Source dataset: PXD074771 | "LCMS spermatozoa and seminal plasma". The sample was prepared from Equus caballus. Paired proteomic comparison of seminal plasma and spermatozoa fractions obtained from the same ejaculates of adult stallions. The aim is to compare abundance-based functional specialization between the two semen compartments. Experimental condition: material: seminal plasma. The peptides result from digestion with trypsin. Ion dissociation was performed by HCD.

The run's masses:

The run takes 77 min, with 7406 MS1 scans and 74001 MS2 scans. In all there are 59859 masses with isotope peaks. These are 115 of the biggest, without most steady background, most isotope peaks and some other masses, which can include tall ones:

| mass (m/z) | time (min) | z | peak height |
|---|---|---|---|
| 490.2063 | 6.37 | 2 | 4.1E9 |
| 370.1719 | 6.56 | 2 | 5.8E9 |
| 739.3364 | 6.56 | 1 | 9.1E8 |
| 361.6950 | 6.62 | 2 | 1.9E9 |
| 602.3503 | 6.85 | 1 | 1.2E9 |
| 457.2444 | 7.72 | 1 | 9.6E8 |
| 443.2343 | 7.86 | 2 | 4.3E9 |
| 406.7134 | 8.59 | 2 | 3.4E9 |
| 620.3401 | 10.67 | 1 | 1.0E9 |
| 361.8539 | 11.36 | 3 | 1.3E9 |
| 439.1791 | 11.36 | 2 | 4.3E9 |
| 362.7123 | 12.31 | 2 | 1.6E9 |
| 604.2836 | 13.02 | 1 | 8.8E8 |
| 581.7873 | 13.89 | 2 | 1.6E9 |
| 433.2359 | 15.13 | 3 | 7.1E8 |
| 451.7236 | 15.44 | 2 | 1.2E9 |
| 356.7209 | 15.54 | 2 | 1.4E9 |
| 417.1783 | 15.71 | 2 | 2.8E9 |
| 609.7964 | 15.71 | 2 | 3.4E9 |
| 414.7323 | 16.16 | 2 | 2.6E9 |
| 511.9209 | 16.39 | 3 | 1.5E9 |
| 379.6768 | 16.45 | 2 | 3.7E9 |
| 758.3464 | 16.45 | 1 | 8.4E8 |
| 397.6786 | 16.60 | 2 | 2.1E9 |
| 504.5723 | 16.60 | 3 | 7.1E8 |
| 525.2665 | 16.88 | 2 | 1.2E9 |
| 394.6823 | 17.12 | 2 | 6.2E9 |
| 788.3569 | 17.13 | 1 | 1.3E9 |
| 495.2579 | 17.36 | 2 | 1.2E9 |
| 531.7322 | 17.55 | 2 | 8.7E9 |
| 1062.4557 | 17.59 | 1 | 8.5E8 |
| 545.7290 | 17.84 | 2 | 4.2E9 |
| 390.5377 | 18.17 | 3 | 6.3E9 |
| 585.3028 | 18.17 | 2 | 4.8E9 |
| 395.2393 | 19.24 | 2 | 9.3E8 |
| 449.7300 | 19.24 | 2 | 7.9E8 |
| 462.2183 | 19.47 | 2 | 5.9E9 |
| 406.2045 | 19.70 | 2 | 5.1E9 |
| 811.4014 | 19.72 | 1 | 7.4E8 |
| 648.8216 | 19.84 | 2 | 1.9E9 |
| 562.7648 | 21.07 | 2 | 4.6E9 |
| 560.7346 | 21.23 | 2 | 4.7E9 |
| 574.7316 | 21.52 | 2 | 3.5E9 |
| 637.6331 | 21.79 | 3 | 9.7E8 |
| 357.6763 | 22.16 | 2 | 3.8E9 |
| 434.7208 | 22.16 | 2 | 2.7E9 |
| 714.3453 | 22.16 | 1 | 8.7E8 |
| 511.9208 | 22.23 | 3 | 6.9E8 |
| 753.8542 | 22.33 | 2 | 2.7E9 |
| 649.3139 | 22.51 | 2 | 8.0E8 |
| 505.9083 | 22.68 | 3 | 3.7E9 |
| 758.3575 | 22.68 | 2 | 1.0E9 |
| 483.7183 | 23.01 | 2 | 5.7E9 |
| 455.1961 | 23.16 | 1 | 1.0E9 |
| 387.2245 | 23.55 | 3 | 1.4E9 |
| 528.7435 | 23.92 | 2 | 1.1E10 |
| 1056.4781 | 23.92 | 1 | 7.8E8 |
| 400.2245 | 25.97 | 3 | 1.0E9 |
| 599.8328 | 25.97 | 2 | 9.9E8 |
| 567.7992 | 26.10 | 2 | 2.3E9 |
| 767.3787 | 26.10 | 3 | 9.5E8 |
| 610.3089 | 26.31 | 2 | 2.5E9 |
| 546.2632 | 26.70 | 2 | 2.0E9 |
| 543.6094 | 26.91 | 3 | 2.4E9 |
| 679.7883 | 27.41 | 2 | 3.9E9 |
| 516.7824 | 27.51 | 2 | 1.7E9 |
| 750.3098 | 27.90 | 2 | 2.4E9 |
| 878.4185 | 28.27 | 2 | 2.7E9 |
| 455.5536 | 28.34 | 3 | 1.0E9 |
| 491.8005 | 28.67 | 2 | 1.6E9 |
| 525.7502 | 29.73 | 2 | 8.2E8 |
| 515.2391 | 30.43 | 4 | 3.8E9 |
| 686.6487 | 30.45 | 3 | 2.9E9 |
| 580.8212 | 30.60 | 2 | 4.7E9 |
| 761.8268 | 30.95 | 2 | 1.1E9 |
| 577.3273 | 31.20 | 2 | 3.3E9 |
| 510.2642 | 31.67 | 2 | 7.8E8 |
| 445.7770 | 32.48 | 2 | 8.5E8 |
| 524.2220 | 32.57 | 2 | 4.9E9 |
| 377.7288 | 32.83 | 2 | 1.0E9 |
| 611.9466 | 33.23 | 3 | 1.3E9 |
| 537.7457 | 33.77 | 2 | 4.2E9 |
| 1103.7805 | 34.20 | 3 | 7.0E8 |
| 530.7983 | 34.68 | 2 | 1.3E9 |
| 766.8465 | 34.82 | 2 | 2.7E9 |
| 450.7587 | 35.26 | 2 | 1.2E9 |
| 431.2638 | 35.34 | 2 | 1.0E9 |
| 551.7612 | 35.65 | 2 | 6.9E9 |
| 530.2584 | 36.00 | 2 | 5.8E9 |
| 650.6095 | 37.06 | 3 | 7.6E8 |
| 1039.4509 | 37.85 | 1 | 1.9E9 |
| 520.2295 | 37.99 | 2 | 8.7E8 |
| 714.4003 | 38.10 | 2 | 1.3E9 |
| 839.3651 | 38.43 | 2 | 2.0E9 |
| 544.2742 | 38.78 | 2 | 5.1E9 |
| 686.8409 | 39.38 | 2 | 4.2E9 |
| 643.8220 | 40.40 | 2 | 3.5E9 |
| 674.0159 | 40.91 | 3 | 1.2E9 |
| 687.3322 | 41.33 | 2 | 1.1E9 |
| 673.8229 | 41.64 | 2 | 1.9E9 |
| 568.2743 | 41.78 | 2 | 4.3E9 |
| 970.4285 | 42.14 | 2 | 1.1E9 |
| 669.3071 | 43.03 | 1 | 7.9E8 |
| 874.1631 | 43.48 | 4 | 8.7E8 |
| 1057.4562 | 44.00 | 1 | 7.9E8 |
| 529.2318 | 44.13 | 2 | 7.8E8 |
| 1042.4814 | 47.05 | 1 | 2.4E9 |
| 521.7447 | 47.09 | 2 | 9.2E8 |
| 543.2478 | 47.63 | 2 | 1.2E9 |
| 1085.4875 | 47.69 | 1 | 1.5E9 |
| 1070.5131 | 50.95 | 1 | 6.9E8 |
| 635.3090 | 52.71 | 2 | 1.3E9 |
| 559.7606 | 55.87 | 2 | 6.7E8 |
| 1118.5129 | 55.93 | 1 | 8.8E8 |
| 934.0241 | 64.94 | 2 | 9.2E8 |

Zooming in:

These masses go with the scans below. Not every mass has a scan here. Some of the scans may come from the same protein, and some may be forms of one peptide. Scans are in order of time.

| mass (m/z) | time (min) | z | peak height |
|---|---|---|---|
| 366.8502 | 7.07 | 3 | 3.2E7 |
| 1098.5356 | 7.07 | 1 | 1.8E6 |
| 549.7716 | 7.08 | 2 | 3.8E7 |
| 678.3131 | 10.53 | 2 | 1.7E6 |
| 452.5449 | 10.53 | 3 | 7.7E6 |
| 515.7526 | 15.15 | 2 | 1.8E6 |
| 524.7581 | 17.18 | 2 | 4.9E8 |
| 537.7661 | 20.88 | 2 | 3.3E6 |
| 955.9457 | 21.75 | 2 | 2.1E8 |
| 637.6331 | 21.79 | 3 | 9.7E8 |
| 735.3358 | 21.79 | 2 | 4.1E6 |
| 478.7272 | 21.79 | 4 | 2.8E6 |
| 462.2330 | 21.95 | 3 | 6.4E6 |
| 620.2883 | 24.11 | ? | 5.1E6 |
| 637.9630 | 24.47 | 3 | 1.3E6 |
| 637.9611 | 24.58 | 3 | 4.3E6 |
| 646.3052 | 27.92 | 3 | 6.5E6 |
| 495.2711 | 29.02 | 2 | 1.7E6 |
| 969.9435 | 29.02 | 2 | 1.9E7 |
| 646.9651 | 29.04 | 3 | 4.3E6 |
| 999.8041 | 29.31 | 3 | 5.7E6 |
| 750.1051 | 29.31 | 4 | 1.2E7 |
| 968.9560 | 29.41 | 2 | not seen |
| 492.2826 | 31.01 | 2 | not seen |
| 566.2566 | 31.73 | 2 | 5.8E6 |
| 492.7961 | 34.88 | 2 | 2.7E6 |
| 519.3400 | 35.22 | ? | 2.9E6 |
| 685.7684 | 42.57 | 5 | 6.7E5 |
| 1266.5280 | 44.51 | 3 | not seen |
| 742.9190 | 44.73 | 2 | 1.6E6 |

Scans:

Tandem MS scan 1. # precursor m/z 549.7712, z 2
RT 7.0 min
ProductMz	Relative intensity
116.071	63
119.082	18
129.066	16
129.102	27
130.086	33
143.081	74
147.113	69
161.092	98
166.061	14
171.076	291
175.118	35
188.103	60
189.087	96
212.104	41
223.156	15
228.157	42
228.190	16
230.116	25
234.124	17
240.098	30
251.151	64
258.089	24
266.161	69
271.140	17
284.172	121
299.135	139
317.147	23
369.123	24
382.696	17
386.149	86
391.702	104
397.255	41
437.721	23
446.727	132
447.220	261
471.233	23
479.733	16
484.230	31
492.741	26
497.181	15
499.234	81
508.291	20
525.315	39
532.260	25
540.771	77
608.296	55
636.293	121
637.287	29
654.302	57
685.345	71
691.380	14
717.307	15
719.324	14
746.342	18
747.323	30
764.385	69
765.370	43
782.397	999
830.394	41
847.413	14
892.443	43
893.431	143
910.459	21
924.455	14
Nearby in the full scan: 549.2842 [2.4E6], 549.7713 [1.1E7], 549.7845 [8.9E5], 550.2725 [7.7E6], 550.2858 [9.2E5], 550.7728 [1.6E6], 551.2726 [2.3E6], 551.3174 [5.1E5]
Candidates:
1) STQPC(+57.02)QLHK (confidence 0.99)
From: NPC intracellular cholesterol transporter 2 (NPC2, F7CIW5)
Peak assignments: 782.397 is y6 | 171.076 is b2-H2O | 447.220 is y7-NH3(2+) | 893.431 is y7-NH3 | 299.135 is b3-H2O | 284.172 is y2 | 636.293 is int PC(+57.02)QLH | 391.702 is y6(2+) | 161.092 is a2 | 189.087 is b2 | 386.149 is int QPC(+57.02) | 499.234 is int PC(+57.02)QL | 540.771 is prec-H2O(2+) | 685.345 is y5 | 147.113 is y1 | 266.161 is y2-H2O | 251.151 is int LH | 765.370 is y6-NH3 | 212.104 is int TQ-H2O | 397.255 is y3 | 525.315 is y4 | 130.086 is y1-NH3 | 129.102 is y1-H2O | 230.116 is int TQ | 258.089 is int PC(+57.02) | 317.147 is b3 | 910.459 is y7 | 508.291 is y4-NH3 | 223.156 is int LH-CO

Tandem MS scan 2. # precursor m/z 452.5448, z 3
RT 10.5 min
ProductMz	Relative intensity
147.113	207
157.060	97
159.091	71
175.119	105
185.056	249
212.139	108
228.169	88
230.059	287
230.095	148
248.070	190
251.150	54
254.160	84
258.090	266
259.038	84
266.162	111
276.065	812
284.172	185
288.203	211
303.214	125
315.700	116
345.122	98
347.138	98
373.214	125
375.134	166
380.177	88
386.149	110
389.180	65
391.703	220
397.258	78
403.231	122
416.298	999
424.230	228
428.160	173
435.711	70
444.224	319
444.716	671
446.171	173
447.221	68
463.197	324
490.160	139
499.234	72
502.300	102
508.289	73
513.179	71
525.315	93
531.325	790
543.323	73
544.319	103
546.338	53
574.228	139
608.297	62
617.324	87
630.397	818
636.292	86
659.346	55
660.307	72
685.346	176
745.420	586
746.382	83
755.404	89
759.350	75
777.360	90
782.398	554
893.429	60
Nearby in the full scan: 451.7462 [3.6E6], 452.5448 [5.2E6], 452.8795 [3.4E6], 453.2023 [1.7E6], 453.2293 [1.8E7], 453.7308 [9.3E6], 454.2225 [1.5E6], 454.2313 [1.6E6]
Against scan 1, the neutral mass is about 257.08 Da heavier. The peaks in common include that scan's y1, y2, y3, y4, y5, y6 and y6(2+). Shifted by that mass: scan 1's b2 to 446.171 (b4 here), b3 to 574.228 (b5 here).
Candidates:
1) PC(+57.02)STQPC(+57.02)QLHK (confidence 0.99)
From: NPC intracellular cholesterol transporter 2 (NPC2, F7CIW5)
Peak assignments: 782.398 is y6 | 258.090 is b2 | 391.703 is y6(2+) | 147.113 is y1 | 284.172 is y2 | 685.346 is y5 | 428.160 is b4-H2O | 446.171 is b4 | 230.095 is a2 | 574.228 is b5 | 266.162 is y2-H2O | 386.149 is int QPC(+57.02) | 345.122 is b3 | 525.315 is y4 | 636.292 is int PC(+57.02)QLH | 397.258 is y3 | 508.289 is y4-NH3 | 499.234 is int PC(+57.02)QL | 447.221 is y7-NH3(2+) | 893.429 is y7-NH3

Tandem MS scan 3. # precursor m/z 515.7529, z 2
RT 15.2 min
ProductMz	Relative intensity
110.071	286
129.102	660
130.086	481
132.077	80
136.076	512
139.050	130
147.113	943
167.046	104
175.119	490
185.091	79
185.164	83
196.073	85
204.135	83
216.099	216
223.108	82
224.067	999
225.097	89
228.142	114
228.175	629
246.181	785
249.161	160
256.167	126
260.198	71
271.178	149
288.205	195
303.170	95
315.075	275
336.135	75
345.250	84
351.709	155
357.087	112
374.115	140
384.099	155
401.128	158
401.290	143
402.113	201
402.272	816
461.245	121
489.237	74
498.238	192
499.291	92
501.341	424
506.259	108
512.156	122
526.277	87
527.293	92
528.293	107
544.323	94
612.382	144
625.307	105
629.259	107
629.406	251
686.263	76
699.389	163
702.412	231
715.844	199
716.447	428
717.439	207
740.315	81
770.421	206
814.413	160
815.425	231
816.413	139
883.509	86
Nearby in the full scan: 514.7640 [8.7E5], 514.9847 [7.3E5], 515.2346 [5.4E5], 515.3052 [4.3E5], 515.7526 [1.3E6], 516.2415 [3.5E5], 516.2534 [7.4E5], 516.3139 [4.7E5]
Candidates:
1) D(-18.01)C(+57.02)GSQVGVVK (confidence 0.75)
2) DC(+57.02)GS(-18.01)QVGVVK (confidence 0.15)
Positional isomers that this scan does not fully resolve.
From: NPC intracellular cholesterol transporter 2 (NPC2, F7CIW5)
Peak assignments (best match): 147.113 is y1 | 402.272 is y4 | 246.181 is y2 | 129.102 is y1-H2O | 130.086 is y1-NH3 | 501.341 is y5 | 315.075 is b3 | 629.406 is y6 | 402.113 is b4 | 384.099 is b4-H2O | 612.382 is y6-NH3 | 374.115 is a4 | 256.167 is int VGV | 512.156 is b5-H2O | 345.250 is y3 | 686.263 is b7

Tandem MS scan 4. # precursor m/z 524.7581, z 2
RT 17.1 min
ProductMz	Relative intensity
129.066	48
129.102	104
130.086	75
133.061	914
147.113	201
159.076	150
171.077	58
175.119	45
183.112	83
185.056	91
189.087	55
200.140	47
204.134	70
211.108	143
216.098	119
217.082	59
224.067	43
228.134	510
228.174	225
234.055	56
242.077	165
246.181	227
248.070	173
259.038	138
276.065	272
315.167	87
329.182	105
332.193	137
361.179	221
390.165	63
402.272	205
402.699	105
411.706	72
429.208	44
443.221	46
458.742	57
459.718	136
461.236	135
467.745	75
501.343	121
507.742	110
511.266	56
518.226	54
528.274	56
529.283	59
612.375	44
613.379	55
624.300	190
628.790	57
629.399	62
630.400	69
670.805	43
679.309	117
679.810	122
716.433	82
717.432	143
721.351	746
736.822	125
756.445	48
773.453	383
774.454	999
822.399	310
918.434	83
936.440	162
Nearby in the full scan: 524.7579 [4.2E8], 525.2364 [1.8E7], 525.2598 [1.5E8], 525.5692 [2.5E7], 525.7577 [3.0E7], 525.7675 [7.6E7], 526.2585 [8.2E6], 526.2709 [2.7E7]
Candidates:
1) DC(+57.02)GSQVGVVK (confidence 0.99)
From: NPC intracellular cholesterol transporter 2 (NPC2, F7CIW5)
Peak assignments: 773.453 is y8 | 276.065 is b2 | 246.181 is y2 | 402.272 is y4 | 147.113 is y1 | 248.070 is a2 | 501.343 is y5 | 129.102 is y1-H2O | 716.433 is y7 | 130.086 is y1-NH3 | 629.399 is y6 | 612.375 is y6-NH3

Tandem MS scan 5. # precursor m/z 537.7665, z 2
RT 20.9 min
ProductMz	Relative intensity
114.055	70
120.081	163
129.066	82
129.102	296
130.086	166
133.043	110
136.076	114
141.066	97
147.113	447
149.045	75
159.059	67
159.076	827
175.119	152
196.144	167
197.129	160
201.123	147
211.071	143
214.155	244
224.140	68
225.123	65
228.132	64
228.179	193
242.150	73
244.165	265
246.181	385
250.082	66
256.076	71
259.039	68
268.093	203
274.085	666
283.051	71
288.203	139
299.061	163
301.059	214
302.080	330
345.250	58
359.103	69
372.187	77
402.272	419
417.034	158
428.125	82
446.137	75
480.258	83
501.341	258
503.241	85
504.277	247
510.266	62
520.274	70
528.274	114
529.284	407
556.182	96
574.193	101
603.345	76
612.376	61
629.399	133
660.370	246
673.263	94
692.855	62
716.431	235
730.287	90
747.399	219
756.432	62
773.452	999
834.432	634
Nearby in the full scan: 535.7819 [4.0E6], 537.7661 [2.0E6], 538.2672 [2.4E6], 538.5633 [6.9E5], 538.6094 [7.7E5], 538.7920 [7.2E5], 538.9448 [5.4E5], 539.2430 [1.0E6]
Against scan 4, this peptide measures about 26.02 Da heavier. Shared peaks include scan 4's y1, y2, y4, y5, y6, y7 and y8. Moved by the same mass: that scan's b2 to 302.080.
Candidates:
1) (+26.02)-DC(+57.02)GSQVGVVK (confidence 0.90)
From: NPC intracellular cholesterol transporter 2 (NPC2, F7CIW5)
Peak assignments: 773.452 is y8 | 274.085 is a2 | 147.113 is y1 | 402.272 is y4 | 246.181 is y2 | 302.080 is b2 | 129.102 is y1-H2O | 501.341 is y5 | 716.431 is y7 | 130.086 is y1-NH3 | 629.399 is y6 | 133.043 is immonium C(cam) | 574.193 is b5 | 556.182 is b5-H2O | 673.263 is b6 | 730.287 is b7 | 428.125 is b4-H2O | 372.187 is int GSQV | 446.137 is b4 | 114.055 is a1 | 359.103 is b3 | 756.432 is y8-NH3 | 612.376 is y6-NH3 | 345.250 is y3

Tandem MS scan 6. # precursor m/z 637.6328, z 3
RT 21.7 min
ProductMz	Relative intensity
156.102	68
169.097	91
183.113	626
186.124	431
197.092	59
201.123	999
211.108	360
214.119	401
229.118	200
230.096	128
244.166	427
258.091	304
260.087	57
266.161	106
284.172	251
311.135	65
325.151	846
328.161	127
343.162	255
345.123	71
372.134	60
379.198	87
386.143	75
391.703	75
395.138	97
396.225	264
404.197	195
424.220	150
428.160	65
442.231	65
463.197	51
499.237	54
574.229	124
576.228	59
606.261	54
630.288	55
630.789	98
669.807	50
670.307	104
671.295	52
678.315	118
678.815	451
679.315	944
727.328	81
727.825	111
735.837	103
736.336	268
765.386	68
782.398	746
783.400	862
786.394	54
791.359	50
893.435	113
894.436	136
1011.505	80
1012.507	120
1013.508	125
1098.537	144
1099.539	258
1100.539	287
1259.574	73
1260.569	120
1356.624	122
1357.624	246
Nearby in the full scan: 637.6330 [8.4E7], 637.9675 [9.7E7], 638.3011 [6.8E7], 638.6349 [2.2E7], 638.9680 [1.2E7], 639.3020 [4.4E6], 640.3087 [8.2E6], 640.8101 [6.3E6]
Compared with scan 2, the neutral mass is about 555.26 Da heavier. Recurring here: that scan's y2, y6 and y6(2+).
Candidates:
1) EVNVNPC(+57.02)STQPC(+57.02)QLHK (confidence 0.99)
From: NPC intracellular cholesterol transporter 2 (NPC2, F7CIW5)
Peak assignments: 201.123 is a2 | 325.151 is b3-H2O | 782.398 is y6 | 211.108 is b2-H2O | 343.162 is b3 | 284.172 is y2 | 229.118 is b2 | 424.220 is b4-H2O | 1098.537 is y9 | 328.161 is int NVN | 574.229 is int PC(+57.02)STQ | 678.315 is y11(2+) | 893.435 is y7-NH3 | 266.161 is y2-H2O | 1011.505 is y8 | 391.703 is y6(2+) | 345.123 is int PC(+57.02)S | 442.231 is b4 | 372.134 is int NPC(+57.02) | 499.237 is int PC(+57.02)QL | 669.807 is y11-NH3(2+)

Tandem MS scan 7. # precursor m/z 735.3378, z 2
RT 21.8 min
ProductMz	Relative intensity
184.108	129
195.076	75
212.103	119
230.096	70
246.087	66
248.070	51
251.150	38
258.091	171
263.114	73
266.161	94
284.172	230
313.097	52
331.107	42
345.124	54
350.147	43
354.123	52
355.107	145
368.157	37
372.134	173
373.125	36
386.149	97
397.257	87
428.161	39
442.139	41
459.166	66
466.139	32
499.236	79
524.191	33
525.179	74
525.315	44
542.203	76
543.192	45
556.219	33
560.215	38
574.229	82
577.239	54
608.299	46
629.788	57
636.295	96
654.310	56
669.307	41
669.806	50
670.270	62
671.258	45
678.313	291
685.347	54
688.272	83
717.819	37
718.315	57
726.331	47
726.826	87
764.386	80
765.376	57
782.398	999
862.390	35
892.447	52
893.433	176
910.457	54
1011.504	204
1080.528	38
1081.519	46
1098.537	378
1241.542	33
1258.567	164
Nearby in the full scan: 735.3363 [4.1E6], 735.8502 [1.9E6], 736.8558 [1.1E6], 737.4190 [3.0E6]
Relative to scan 2, this peptide measures about 114.05 Da heavier. The peaks in common include scan 2's y2, y3, y4, y5 and y6. Shifted by that mass: that scan's b2 to 372.134 (b3 here), b3 to 459.166 (b4 here), b4 to 560.215 (b5 here), b5 to 688.272 (b6 here).
Candidates:
1) NPC(+57.02)STQPC(+57.02)QLHK (confidence 0.99)
From: NPC intracellular cholesterol transporter 2 (NPC2, F7CIW5)
Peak assignments: 782.398 is y6 | 1098.537 is y9 | 678.313 is y11(2+) | 284.172 is y2 | 1011.504 is y8 | 893.433 is y7-NH3 | 372.134 is b3 | 258.091 is int PC(+57.02) | 1258.567 is y10 | 355.107 is b3-NH3 | 184.108 is a2 | 212.103 is b2 | 386.149 is int QPC(+57.02) | 636.295 is int PC(+57.02)QLH | 266.161 is y2-H2O | 397.257 is y3 | 726.826 is prec-NH3(2+) | 688.272 is b6 | 574.229 is int PC(+57.02)STQ | 499.236 is int PC(+57.02)QL | 542.203 is b5-H2O | 195.076 is b2-NH3 | 230.096 is int PC(+57.02)-CO | 459.166 is b4 | 629.788 is y10(2+) | 765.376 is y6-NH3 | 345.124 is int PC(+57.02)S | 910.457 is y7 | 685.347 is y5 | 354.123 is b3-H2O | 248.070 is int C(+57.02)S | 669.806 is y11-NH3(2+) | 726.331 is prec-H2O(2+) | 1081.519 is y9-NH3 | 543.192 is b5-NH3 | 525.315 is y4 | 669.307 is y11-H2O(2+) | 442.139 is b4-NH3 | 251.150 is int LH | 1080.528 is y9-H2O | 560.215 is b5 | 1241.542 is y10-NH3

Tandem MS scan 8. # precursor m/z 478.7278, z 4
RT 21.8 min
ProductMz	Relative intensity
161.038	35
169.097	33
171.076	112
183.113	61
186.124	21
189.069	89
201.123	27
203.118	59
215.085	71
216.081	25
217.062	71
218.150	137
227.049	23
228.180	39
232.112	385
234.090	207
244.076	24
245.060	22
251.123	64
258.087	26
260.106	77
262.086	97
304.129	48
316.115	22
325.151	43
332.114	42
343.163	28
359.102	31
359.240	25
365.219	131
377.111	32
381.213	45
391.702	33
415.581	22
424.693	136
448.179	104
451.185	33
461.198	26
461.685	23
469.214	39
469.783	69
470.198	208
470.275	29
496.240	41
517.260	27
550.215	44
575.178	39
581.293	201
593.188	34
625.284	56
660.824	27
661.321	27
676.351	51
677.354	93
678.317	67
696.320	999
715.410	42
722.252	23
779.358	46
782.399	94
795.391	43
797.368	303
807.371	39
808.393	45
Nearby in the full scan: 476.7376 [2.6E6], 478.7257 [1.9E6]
Candidates: unassigned

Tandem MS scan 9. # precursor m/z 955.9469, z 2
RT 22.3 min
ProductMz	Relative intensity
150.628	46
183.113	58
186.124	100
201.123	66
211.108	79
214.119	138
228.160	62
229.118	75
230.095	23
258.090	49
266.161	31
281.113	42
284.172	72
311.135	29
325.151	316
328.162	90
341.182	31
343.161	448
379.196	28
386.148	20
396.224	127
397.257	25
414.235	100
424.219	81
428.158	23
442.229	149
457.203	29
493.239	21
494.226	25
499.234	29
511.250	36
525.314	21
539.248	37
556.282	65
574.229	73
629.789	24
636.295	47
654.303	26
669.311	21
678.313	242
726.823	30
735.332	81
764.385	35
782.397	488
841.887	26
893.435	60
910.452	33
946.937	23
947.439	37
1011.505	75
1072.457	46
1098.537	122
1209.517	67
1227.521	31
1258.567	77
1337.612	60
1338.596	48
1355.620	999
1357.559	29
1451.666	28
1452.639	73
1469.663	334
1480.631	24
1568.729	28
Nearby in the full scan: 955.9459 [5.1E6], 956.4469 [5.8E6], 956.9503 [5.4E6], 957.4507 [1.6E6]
Same neutral mass as scan 6, in a different charge state. Shared peaks include that scan's b2, b3, b4, y2, y6, y8, y9 and y11(2+).
Candidates:
1) EVNVNPC(+57.02)STQPC(+57.02)QLHK (confidence 0.99)
From: NPC intracellular cholesterol transporter 2 (NPC2, F7CIW5)
Peak assignments: 1355.620 is y11 | 782.397 is y6 | 343.161 is b3 | 1469.663 is y12 | 325.151 is b3-H2O | 678.313 is y11(2+) | 442.229 is b4 | 214.119 is int VN | 1098.537 is y9 | 186.124 is int VN-CO | 414.235 is a4 | 328.162 is int NVN | 424.219 is b4-H2O | 735.332 is y12(2+) | 211.108 is b2-H2O | 1258.567 is y10 | 1011.505 is y8 | 229.118 is b2 | 574.229 is int PC(+57.02)STQ | 1452.639 is y12-NH3 | 284.172 is y2 | 1209.517 is b11-NH3 | 201.123 is a2 | 893.435 is y7-NH3 | 1337.612 is y11-H2O | 258.090 is int PC(+57.02) | 1338.596 is y11-NH3 | 636.295 is b6-NH3 | 539.248 is b5-NH3 | 947.439 is prec-NH3(2+) | 910.452 is y7 | 266.161 is y2-H2O | 726.823 is y12-NH3(2+) | 499.234 is int PC(+57.02)QL | 1568.729 is y13 | 841.887 is y14(2+) | 397.257 is y3 | 629.789 is y10(2+) | 946.937 is prec-H2O(2+) | 230.095 is int PC(+57.02)-CO | 525.314 is y4 | 669.311 is y11-H2O(2+) | 386.148 is int QPC(+57.02)

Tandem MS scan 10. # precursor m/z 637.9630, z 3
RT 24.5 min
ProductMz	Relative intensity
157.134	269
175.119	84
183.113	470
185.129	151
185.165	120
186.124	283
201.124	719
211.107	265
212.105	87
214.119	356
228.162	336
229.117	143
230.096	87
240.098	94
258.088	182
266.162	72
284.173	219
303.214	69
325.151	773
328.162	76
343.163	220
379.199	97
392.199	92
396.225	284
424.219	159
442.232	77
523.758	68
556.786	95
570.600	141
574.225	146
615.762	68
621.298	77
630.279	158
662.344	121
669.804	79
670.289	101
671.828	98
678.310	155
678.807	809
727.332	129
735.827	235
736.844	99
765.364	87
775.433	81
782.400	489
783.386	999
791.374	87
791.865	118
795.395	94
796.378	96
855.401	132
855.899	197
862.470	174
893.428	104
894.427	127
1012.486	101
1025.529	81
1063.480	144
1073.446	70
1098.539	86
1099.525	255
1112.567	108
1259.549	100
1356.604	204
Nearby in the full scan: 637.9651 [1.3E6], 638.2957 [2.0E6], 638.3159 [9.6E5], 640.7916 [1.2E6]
Against scan 9, this peptide measures about 0.99 Da heavier. Recurring here: that scan's b2, b3, b4 and y2. Shifted by that mass, divided by the ion's charge: scan 9's y6 to 783.386, y8 to 1012.486, y9 to 1099.525, y10 to 1259.549, y10(2+) to 630.279.
Candidates:
1) EVNVNPC(+57.02)STQPC(+57.02)Q(+0.98)LHK (confidence 0.90)
2) EVNVNPC(+57.02)STQ(+0.98)PC(+57.02)QLHK (confidence 0.05)
Positional isomers that this scan does not fully resolve.
From: NPC intracellular cholesterol transporter 2 (NPC2, F7CIW5)
Peak assignments (best match): 783.386 is y6 | 678.807 is y11(2+) | 325.151 is b3-H2O | 201.124 is a2 | 214.119 is int VN | 186.124 is int VN-CO | 211.107 is b2-H2O | 1099.525 is y9 | 735.827 is y12(2+) | 343.163 is b3 | 284.173 is y2 | 1356.604 is y11 | 424.219 is b4-H2O | 630.279 is y10(2+) | 229.117 is b2 | 894.427 is y7-NH3 | 1012.486 is y8 | 670.289 is y11-NH3(2+) | 1259.549 is y10 | 392.199 is y6(2+) | 212.105 is int NP | 669.804 is y11-H2O(2+) | 442.232 is b4 | 328.162 is int NVN | 266.162 is y2-H2O

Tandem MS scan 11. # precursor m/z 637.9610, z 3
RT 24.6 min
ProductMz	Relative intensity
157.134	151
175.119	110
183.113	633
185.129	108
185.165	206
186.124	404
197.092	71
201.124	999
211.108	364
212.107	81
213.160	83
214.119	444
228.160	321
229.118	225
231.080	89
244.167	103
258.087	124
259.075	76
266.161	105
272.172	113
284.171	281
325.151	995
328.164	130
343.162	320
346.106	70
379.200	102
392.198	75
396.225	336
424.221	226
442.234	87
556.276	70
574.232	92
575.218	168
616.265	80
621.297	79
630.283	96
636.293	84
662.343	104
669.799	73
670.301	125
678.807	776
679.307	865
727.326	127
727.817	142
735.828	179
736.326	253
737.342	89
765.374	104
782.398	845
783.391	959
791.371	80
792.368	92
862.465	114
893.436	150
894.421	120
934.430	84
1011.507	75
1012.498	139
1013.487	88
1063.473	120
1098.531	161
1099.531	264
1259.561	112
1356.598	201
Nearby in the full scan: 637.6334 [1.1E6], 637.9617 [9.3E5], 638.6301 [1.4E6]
Same precursor as scan 10 and at about the same time. The peaks in common include that scan's y6(2+), y8, y9, y10, y10(2+), y11, y11(2+) and y12(2+).
Candidates:
1) EVNVNPC(+57.02)STQPC(+57.02)Q(+0.98)LHK (confidence 0.85)
2) EVNVNPC(+57.02)STQ(+0.98)PC(+57.02)QLHK (confidence 0.10)
Positional isomers that this scan does not fully resolve.
From: NPC intracellular cholesterol transporter 2 (NPC2, F7CIW5)
Peak assignments (best match): 201.124 is a2 | 325.151 is b3-H2O | 783.391 is y6 | 679.307 is y11(2+)+i | 678.807 is y11(2+) | 214.119 is int VN | 186.124 is int VN-CO | 211.108 is b2-H2O | 343.162 is b3 | 284.171 is y2 | 1099.531 is y9 | 736.326 is y12(2+)+i | 424.221 is b4-H2O | 229.118 is b2 | 1356.598 is y11 | 735.828 is y12(2+) | 1012.498 is y8 | 328.164 is int NVN | 727.326 is y12-NH3(2+) | 670.301 is y11-NH3(2+) | 894.421 is y7-NH3 | 1259.561 is y10 | 266.161 is y2-H2O | 630.283 is y10(2+) | 574.232 is int PC(+57.02)STQ | 442.234 is b4 | 636.293 is b6-NH3 | 392.198 is y6(2+) | 669.799 is y11-H2O(2+) | 556.276 is b5

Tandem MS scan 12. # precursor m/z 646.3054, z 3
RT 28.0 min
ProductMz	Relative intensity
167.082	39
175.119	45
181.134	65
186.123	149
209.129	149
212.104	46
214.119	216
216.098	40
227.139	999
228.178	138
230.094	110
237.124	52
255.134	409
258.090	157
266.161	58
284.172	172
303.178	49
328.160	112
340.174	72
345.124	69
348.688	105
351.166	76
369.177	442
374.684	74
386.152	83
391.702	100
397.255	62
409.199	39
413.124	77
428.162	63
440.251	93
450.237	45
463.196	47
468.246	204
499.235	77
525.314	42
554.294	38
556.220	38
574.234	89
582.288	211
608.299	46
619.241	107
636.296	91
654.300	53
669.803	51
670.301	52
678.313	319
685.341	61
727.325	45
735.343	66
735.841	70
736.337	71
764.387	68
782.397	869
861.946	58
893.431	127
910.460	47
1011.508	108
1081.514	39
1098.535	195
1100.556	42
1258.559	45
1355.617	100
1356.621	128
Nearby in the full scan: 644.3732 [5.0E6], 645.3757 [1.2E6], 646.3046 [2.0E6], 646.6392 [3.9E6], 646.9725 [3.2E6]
Relative to scan 9, this peptide measures about 26.02 Da heavier. Recurring here: that scan's y4, y6, y7, y8, y9, y10, y11 and y11(2+). Moved by the same mass: that scan's b2 to 255.134, b3 to 369.177, b4 to 468.246.
Candidates:
1) (+26.02)-EVNVNPC(+57.02)STQPC(+57.02)QLHK (confidence 0.90)
From: NPC intracellular cholesterol transporter 2 (NPC2, F7CIW5)
Peak assignments: 227.139 is a2 | 782.397 is y6 | 369.177 is b3 | 255.134 is b2 | 678.313 is y11(2+) | 214.119 is int VN | 582.288 is b5 | 468.246 is b4 | 1098.535 is y9 | 284.172 is y2 | 258.090 is int PC(+57.02) | 186.123 is int VN-CO | 1356.621 is y11+i | 893.431 is y7-NH3 | 328.160 is int NVN | 230.094 is int PC(+57.02)-CO | 1011.508 is y8 | 391.702 is y6(2+) | 1355.617 is y11 | 440.251 is a4 | 636.296 is int PC(+57.02)QLH | 386.152 is int QPC(+57.02) | 499.235 is int PC(+57.02)QL | 351.166 is b3-H2O | 345.124 is int PC(+57.02)S | 397.255 is y3 | 685.341 is y5 | 266.161 is y2-H2O | 670.301 is y11-NH3(2+)+i | 237.124 is b2-H2O | 669.803 is y11-NH3(2+) | 910.460 is y7 | 212.104 is int NP | 1258.559 is y10 | 450.237 is b4-H2O | 525.314 is y4 | 1081.514 is y9-NH3 | 554.294 is a5

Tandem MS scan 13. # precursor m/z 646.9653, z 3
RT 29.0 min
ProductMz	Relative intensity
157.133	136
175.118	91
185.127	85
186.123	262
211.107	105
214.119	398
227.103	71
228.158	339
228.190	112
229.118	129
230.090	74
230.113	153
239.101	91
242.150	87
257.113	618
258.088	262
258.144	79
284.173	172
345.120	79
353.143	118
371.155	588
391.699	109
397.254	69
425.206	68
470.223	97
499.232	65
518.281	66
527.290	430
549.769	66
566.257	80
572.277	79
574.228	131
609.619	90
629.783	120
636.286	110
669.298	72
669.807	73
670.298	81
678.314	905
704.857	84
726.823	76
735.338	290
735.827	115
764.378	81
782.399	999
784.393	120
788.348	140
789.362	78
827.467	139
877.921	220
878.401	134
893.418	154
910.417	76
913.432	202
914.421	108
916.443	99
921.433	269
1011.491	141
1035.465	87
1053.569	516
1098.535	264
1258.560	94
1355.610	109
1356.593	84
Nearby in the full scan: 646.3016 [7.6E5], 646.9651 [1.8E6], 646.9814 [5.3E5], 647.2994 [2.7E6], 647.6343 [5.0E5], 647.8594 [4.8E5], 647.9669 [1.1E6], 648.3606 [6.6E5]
Relative to scan 9, this peptide measures about 27.99 Da heavier. The peaks in common include scan 9's y6, y8, y9, y10, y10(2+), y11, y11(2+) and y12(2+). Moved by the same mass: scan 9's b2 to 257.113, b3 to 371.155, b4 to 470.223.
Candidates:
1) (+27.99)-EVNVNPC(+57.02)STQPC(+57.02)QLHK (confidence 0.85)
From: NPC intracellular cholesterol transporter 2 (NPC2, F7CIW5)
Peak assignments: 782.399 is y6 | 678.314 is y11(2+) | 257.113 is b2 | 371.155 is b3 | 214.119 is int VN | 735.338 is y12(2+) | 1098.535 is y9 | 258.088 is int PC(+57.02) | 186.123 is int VN-CO | 284.173 is y2 | 893.418 is y7-NH3 | 230.113 is int TQ | 1011.491 is y8 | 574.228 is int PC(+57.02)STQ | 229.118 is a2 | 629.783 is y10(2+) | 353.143 is b3-H2O | 636.286 is int PC(+57.02)QLH | 1355.610 is y11 | 391.699 is y6(2+) | 470.223 is b4 | 1258.560 is y10 | 239.101 is b2-H2O | 242.150 is int QL | 566.257 is b5-H2O | 345.120 is int PC(+57.02)S | 726.823 is y12-NH3(2+) | 669.807 is y11-NH3(2+) | 669.298 is y11-H2O(2+) | 397.254 is y3 | 549.769 is y9(2+) | 499.232 is int PC(+57.02)QL

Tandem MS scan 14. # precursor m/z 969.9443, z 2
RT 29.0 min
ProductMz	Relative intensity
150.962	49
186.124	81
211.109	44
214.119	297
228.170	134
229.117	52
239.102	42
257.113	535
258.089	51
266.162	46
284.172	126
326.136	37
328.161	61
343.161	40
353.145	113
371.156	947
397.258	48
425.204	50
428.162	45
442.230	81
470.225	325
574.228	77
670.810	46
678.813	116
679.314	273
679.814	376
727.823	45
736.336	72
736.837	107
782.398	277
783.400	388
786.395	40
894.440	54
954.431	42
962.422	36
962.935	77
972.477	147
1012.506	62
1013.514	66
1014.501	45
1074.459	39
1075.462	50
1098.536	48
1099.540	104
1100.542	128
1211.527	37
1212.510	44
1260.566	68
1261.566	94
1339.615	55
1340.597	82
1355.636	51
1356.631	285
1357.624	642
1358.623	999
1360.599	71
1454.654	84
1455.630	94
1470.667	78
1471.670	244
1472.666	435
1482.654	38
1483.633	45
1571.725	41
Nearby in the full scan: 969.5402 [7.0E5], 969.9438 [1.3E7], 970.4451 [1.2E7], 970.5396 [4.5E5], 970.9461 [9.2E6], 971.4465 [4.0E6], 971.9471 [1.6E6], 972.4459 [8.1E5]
Same neutral mass as scan 13, at another charge and at about the same time. The peaks in common include that scan's b2, b3, b4, y2, y3, y6 and y9.
Candidates:
1) (+27.99)-EVNVNPC(+57.02)STQPC(+57.02)QLHK (confidence 0.90)
From: NPC intracellular cholesterol transporter 2 (NPC2, F7CIW5)
Peak assignments: 371.156 is b3 | 257.113 is b2 | 470.225 is b4 | 782.398 is y6 | 284.172 is y2 | 353.145 is b3-H2O | 442.230 is a4 | 574.228 is int PC(+57.02)STQ | 328.161 is int NVN | 229.117 is a2 | 1098.536 is y9 | 397.258 is y3 | 266.162 is y2-H2O | 239.102 is b2-H2O | 343.161 is a3

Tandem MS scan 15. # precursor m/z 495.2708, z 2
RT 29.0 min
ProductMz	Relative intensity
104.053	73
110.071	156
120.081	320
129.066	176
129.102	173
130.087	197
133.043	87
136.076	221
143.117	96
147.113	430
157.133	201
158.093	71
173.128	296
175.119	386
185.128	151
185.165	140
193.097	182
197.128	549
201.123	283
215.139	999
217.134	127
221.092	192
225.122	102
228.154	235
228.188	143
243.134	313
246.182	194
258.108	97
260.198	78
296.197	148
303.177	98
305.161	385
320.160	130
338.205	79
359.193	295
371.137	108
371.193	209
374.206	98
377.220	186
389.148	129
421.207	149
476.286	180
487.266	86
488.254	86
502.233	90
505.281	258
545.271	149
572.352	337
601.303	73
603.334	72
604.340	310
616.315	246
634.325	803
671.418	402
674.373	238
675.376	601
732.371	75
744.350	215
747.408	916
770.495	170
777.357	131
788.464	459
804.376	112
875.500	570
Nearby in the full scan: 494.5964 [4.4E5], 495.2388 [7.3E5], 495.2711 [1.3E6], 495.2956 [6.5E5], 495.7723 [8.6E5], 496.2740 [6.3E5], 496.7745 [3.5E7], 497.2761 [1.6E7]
Candidates:
1) EIIEQMVK (confidence 0.99)
From: Bactericidal permeability-increasing protein (BPIFC, F6X8S2)
Peak assignments: 215.139 is a2 | 747.408 is y6 | 634.325 is y5 | 147.113 is y1 | 243.134 is b2 | 505.281 is y4 | 616.315 is y5-H2O | 371.193 is int IEQ | 130.087 is y1-NH3 | 246.182 is y2 | 377.220 is y3 | 129.102 is y1-H2O | 389.148 is int EQM | 371.137 is int EQM-H2O | 225.122 is b2-H2O | 374.206 is y6(2+) | 502.233 is int IEQM | 488.254 is y4-NH3 | 338.205 is b3-H2O | 104.053 is immonium M
Likely interfering peptide: ISLAQSLTR/2 at m/z 494.79, with 175.119 is y1 | 201.123 is b2 | 476.286 is y4 | 604.340 is y5 | 675.376 is y6 | 788.464 is y7 | 875.500 is y8

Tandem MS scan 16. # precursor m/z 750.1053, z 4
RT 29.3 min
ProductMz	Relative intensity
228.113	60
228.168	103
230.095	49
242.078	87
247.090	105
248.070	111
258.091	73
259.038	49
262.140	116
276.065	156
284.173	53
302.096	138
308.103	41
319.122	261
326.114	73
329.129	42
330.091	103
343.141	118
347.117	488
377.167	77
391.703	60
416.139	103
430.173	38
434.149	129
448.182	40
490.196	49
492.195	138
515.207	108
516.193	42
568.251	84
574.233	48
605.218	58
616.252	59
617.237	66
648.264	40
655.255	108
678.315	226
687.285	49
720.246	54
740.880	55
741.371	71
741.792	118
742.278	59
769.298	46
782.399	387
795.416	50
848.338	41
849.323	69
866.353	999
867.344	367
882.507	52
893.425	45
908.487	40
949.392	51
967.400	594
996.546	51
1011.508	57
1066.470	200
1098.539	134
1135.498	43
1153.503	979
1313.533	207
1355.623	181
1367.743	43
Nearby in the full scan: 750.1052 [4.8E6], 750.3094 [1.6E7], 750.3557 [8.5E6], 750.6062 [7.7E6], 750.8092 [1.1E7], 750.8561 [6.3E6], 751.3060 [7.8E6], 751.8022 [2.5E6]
Candidates:
1) DC(+57.02)GSQVGVVK(+57.02)EVNVNPC(+57.02)STQPC(+57.02)QLHK (confidence 0.30)
From: NPC intracellular cholesterol transporter 2 (NPC2, F7CIW5), if the peptide is right
Peak assignments: 782.399 is y6 | 678.315 is y11(2+) | 1355.623 is y11 | 276.065 is b2 | 1098.539 is y9 | 248.070 is a2 | 391.703 is y6(2+) | 1011.508 is y8 | 284.173 is y2 | 893.425 is y7-NH3

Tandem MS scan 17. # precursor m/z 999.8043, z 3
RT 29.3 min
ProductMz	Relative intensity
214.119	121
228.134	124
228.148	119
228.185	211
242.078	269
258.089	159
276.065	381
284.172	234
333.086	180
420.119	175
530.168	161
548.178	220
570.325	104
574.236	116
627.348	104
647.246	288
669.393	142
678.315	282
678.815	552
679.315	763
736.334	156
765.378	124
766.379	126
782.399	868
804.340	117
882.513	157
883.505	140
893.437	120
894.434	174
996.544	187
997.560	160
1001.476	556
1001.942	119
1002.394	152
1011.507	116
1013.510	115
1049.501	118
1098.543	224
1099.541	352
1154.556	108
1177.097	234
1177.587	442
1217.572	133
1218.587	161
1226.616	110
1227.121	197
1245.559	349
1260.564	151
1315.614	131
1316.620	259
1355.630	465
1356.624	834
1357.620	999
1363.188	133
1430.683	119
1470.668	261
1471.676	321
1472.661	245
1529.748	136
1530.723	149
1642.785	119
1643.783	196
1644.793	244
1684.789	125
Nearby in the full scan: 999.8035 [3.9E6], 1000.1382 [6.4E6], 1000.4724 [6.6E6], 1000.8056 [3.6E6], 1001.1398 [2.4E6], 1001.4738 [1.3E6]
Candidates:
1) DC(+57.02)GSQVGVVK(+57.02)EVNVNPC(+57.02)STQPC(+57.02)QLHK (confidence 0.30)
From: NPC intracellular cholesterol transporter 2 (NPC2, F7CIW5), if the peptide is right
Peak assignments: 1357.620 is b24(2+) | 782.399 is y6 | 1355.630 is y11 | 276.065 is b2 | 647.246 is b6 | 678.315 is y11(2+) | 1644.793 is b15+2i | 284.172 is y2 | 1098.543 is y9 | 548.178 is b5 | 1643.783 is b15+i | 333.086 is b3 | 420.119 is b4 | 530.168 is b5-H2O | 765.378 is y6-NH3 | 893.437 is y7-NH3 | 1642.785 is b15 | 1011.507 is y8

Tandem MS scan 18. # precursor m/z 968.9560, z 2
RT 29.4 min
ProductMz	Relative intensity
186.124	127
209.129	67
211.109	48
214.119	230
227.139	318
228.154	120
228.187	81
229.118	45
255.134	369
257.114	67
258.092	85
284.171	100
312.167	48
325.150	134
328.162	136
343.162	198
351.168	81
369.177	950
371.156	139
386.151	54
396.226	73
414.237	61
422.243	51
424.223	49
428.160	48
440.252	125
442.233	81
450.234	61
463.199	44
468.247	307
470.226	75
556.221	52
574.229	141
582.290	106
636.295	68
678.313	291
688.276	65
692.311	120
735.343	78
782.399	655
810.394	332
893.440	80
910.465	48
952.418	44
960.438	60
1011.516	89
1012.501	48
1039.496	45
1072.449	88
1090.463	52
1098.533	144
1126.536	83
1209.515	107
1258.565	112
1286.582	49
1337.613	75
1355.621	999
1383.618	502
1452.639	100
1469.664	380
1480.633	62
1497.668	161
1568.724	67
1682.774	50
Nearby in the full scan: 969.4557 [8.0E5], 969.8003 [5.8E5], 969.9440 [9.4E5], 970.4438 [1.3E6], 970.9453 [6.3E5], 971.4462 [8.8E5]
The same neutral mass as scan 12, at another charge. Shared peaks include that scan's y2, y6, y7, y8, y9, y10, y11 and y11(2+).
Candidates:
1) (+26.02)-EVNVNPC(+57.02)STQPC(+57.02)QLHK (confidence 0.85)
From: NPC intracellular cholesterol transporter 2 (NPC2, F7CIW5)
Peak assignments: 1355.621 is y11 | 369.177 is b3 | 782.399 is y6 | 1469.664 is y12 | 255.134 is b2 | 227.139 is a2 | 468.247 is b4 | 678.313 is y11(2+) | 214.119 is int VN | 1098.533 is y9 | 574.229 is int PC(+57.02)STQ | 328.162 is int NVN | 186.124 is int VN-CO | 440.252 is a4 | 1258.565 is y10 | 582.290 is b5 | 284.171 is y2 | 1452.639 is y12-NH3 | 1011.516 is y8 | 258.092 is int PC(+57.02) | 351.168 is b3-H2O | 893.440 is y7-NH3 | 735.343 is y12(2+) | 1337.613 is y11-H2O | 636.295 is int PC(+57.02)QLH | 1568.724 is y13 | 450.234 is b4-H2O | 960.438 is prec-NH3(2+) | 386.151 is int QPC(+57.02) | 1682.774 is y14 | 910.465 is y7

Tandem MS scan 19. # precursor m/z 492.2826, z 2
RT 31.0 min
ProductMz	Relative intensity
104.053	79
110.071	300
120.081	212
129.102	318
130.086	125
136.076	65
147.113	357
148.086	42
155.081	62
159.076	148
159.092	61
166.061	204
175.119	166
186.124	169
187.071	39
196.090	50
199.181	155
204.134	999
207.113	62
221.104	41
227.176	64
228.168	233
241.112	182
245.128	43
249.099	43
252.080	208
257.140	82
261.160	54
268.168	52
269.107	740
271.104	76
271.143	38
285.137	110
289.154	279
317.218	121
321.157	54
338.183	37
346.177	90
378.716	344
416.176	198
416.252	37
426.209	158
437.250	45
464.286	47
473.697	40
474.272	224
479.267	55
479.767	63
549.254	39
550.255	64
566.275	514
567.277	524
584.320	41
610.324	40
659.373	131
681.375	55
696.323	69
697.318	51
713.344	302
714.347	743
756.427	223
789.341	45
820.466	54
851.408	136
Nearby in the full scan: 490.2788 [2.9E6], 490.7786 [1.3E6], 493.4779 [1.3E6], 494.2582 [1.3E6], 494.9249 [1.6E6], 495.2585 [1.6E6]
Candidates:
1) KGRHMGIGK (confidence 0.95)
From: Ribosomal protein L19 (RPL19, A0A9L0T8M5)
Peak assignments: 204.134 is y2 | 147.113 is y1 | 129.102 is y1-H2O | 110.071 is immonium H | 186.124 is b2 | 130.086 is y1-NH3 | 317.218 is y3 | 104.053 is immonium M | 610.324 is b5

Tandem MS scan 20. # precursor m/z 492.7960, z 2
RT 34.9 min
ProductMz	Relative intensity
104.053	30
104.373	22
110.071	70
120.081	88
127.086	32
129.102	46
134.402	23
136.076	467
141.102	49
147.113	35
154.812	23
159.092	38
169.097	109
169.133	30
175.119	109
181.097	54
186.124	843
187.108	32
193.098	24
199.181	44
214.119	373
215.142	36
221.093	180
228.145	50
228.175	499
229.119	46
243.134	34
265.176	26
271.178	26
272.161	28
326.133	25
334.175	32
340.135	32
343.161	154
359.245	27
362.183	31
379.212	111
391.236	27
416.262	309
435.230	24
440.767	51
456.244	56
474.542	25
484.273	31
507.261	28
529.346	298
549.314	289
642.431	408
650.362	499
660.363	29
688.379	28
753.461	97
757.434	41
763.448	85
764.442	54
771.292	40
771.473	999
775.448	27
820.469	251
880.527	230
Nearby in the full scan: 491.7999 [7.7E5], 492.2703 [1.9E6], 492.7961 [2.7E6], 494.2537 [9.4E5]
Candidates:
1) NVELLGALR (confidence 0.99)
From: Otoancorin (OTOA, F6W3I4)
Peak assignments: 771.473 is y7 | 186.124 is a2 | 642.431 is y6 | 214.119 is b2 | 416.262 is y4 | 529.346 is y5 | 343.161 is b3 | 175.119 is y1 | 753.461 is y7-H2O | 456.244 is b4 | 229.119 is int VE | 243.134 is int EL | 359.245 is y3 | 265.176 is y5(2+) | 271.178 is y2-NH3 | 326.133 is b3-NH3
Likely interfering peptide: YGITGIGFR/2 at m/z 492.27, with 221.093 is b2 | 334.175 is b3 | 379.212 is y3 | 549.314 is y5 | 650.362 is y6 | 763.448 is y7 | 820.469 is y8

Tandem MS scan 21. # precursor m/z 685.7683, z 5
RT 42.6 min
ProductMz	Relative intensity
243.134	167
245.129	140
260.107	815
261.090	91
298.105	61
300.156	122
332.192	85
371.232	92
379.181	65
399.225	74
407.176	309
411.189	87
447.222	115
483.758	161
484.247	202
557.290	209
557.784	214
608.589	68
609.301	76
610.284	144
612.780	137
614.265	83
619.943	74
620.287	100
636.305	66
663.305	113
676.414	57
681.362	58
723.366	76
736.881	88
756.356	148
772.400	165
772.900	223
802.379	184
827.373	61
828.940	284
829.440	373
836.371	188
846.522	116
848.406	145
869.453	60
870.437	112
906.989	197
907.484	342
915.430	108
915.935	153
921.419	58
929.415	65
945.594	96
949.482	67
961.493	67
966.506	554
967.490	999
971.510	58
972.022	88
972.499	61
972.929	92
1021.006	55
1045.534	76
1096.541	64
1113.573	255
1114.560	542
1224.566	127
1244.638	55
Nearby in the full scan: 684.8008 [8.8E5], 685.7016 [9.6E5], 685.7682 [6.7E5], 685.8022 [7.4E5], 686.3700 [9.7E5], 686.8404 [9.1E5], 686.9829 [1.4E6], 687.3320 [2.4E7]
Candidates:
1) AVVHGIVLGVPVPFPIPEPDGC(+57.02)K(+57.02)SGISC(+57.02)PIQK (confidence 0.25)
2) AVVHGIVLGVPVPFPIPEPDGC(+57.02)KSGISC(+57.02)PIQK(+57.02) (confidence 0.05)
Positional isomers that this scan does not fully resolve.
From: NPC intracellular cholesterol transporter 2 (NPC2, F7CIW5), if the peptide is right
Peak assignments (best match): 802.379 is y14(2+) | 915.935 is y16(2+)+i | 846.522 is b9 | 915.430 is y16(2+) | 945.594 is b10 | 371.232 is y3-NH3 | 676.414 is b7

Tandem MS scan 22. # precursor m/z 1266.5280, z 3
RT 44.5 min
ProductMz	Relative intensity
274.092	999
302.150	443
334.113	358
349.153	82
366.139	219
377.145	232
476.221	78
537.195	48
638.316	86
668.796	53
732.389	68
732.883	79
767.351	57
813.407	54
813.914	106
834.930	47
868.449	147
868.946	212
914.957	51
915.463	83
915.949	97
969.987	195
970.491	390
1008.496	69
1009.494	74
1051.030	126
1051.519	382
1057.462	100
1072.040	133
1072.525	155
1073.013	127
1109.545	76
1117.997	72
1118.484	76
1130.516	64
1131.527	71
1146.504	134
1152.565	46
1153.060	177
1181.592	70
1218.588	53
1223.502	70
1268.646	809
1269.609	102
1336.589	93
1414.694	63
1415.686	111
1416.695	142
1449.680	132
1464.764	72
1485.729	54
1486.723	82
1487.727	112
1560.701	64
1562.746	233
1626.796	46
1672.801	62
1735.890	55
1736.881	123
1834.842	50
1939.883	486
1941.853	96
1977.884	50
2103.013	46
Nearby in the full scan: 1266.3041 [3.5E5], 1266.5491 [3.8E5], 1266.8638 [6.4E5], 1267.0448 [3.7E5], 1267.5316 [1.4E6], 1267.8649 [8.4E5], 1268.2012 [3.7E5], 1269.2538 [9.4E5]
Candidates: no reliable match

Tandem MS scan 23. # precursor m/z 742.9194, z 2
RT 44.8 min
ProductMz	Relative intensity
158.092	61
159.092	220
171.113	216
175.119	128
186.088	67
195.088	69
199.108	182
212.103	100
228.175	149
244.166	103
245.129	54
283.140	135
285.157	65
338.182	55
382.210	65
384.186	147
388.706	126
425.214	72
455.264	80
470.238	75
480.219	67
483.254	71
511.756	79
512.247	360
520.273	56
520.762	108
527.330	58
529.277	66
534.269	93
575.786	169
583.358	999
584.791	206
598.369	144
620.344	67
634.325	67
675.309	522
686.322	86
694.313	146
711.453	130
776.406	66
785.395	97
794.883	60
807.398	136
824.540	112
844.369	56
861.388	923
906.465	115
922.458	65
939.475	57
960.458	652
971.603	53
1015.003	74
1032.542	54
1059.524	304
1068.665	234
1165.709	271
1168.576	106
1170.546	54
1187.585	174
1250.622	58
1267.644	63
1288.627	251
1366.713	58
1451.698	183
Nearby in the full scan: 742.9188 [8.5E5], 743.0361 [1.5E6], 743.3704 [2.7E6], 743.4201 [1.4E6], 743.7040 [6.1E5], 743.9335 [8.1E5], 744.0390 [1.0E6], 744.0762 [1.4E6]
Candidates:
1) STMPPFLLAALPAR (confidence 0.99)
From: Otoancorin (OTOA, F6W3I4)
Peak assignments: 583.358 is y11(2+) | 1165.709 is y11 | 1068.665 is y10 | 598.369 is y6 | 711.453 is y7 | 175.119 is y1 | 824.540 is y8 | 455.264 is int PPFL | 158.092 is y1-NH3 | 527.330 is y5 | 971.603 is y9
Likely interfering peptide: TPNAVVGHYTQVVWYSSYR/3 at m/z 743.04, with 199.108 is b2 | 338.182 is y2 | 384.186 is b4 | 425.214 is y3 | 483.254 is b5 | 512.247 is y4 | 675.309 is y5 | 776.406 is b8 | 861.388 is y6 | 960.458 is y7 | 1059.524 is y8 | 1168.576 is b11 | 1187.585 is y9 | 1267.644 is b12 | 1288.627 is y10 | 1366.713 is b13 | 1451.698 is y11

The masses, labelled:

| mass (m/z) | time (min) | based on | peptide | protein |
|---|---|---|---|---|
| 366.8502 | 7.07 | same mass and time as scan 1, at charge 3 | STQPC(+57.02)QLHK | NPC2 |
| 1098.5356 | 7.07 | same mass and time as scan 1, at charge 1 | STQPC(+57.02)QLHK | NPC2 |
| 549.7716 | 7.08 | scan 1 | STQPC(+57.02)QLHK | NPC2 |
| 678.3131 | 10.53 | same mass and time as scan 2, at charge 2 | PC(+57.02)STQPC(+57.02)QLHK | NPC2 |
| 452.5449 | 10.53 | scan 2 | PC(+57.02)STQPC(+57.02)QLHK | NPC2 |
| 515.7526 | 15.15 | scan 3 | D(-18.01)C(+57.02)GSQVGVVK (site uncertain) | NPC2 |
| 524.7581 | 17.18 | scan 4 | DC(+57.02)GSQVGVVK | NPC2 |
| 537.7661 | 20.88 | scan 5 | (+26.02)-DC(+57.02)GSQVGVVK | NPC2 |
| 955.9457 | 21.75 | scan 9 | EVNVNPC(+57.02)STQPC(+57.02)QLHK | NPC2 |
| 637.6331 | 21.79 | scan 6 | EVNVNPC(+57.02)STQPC(+57.02)QLHK | NPC2 |
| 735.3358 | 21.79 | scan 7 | NPC(+57.02)STQPC(+57.02)QLHK | NPC2 |
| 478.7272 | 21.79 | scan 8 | no label | - |
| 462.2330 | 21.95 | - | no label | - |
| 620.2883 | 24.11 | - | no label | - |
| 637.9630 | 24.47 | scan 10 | EVNVNPC(+57.02)STQPC(+57.02)Q(+0.98)LHK (site uncertain) | NPC2 |
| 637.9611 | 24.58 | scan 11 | EVNVNPC(+57.02)STQPC(+57.02)Q(+0.98)LHK (site uncertain) | NPC2 |
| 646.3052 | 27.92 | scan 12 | (+26.02)-EVNVNPC(+57.02)STQPC(+57.02)QLHK | NPC2 |
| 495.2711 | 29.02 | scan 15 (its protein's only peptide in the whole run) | EIIEQMVK | BPIFC (rests on one peptide) |
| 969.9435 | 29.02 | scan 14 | (+27.99)-EVNVNPC(+57.02)STQPC(+57.02)QLHK | NPC2 |
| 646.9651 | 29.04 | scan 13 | (+27.99)-EVNVNPC(+57.02)STQPC(+57.02)QLHK | NPC2 |
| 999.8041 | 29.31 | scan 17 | DC(+57.02)GSQVGVVK(+57.02)EVNVNPC(+57.02)STQPC(+57.02)QLHK (only a guess) | NPC2, if the peptide is right |
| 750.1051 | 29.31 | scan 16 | DC(+57.02)GSQVGVVK(+57.02)EVNVNPC(+57.02)STQPC(+57.02)QLHK (only a guess) | NPC2, if the peptide is right |
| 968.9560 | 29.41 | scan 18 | (+26.02)-EVNVNPC(+57.02)STQPC(+57.02)QLHK | NPC2 |
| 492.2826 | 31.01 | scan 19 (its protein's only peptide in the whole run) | KGRHMGIGK | RPL19 (rests on one peptide) |
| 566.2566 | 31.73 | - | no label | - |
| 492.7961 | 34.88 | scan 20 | NVELLGALR | OTOA |
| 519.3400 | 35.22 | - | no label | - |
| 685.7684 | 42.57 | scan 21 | AVVHGIVLGVPVPFPIPEPDGC(+57.02)K(+57.02)SGISC(+57.02)PIQK (only a guess) | NPC2, if the peptide is right |
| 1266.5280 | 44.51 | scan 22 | no label | - |
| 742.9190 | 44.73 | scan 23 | STMPPFLLAALPAR | OTOA |

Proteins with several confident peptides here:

- Scans 1, 2, 3, 4, 5, 6, 7, 9, 10, 11, 12, 13, 14 and 18: 5 peptides of NPC intracellular cholesterol transporter 2 (NPC2, F7CIW5). These scans cover residues 26-51 of its 172 residues. Scans 16, 17 and 21 may belong here too.
- Scans 20 and 23: 2 peptides of Otoancorin (OTOA, F6W3I4). These scans cover residues 616-629 and 849-857 of its 1203 residues.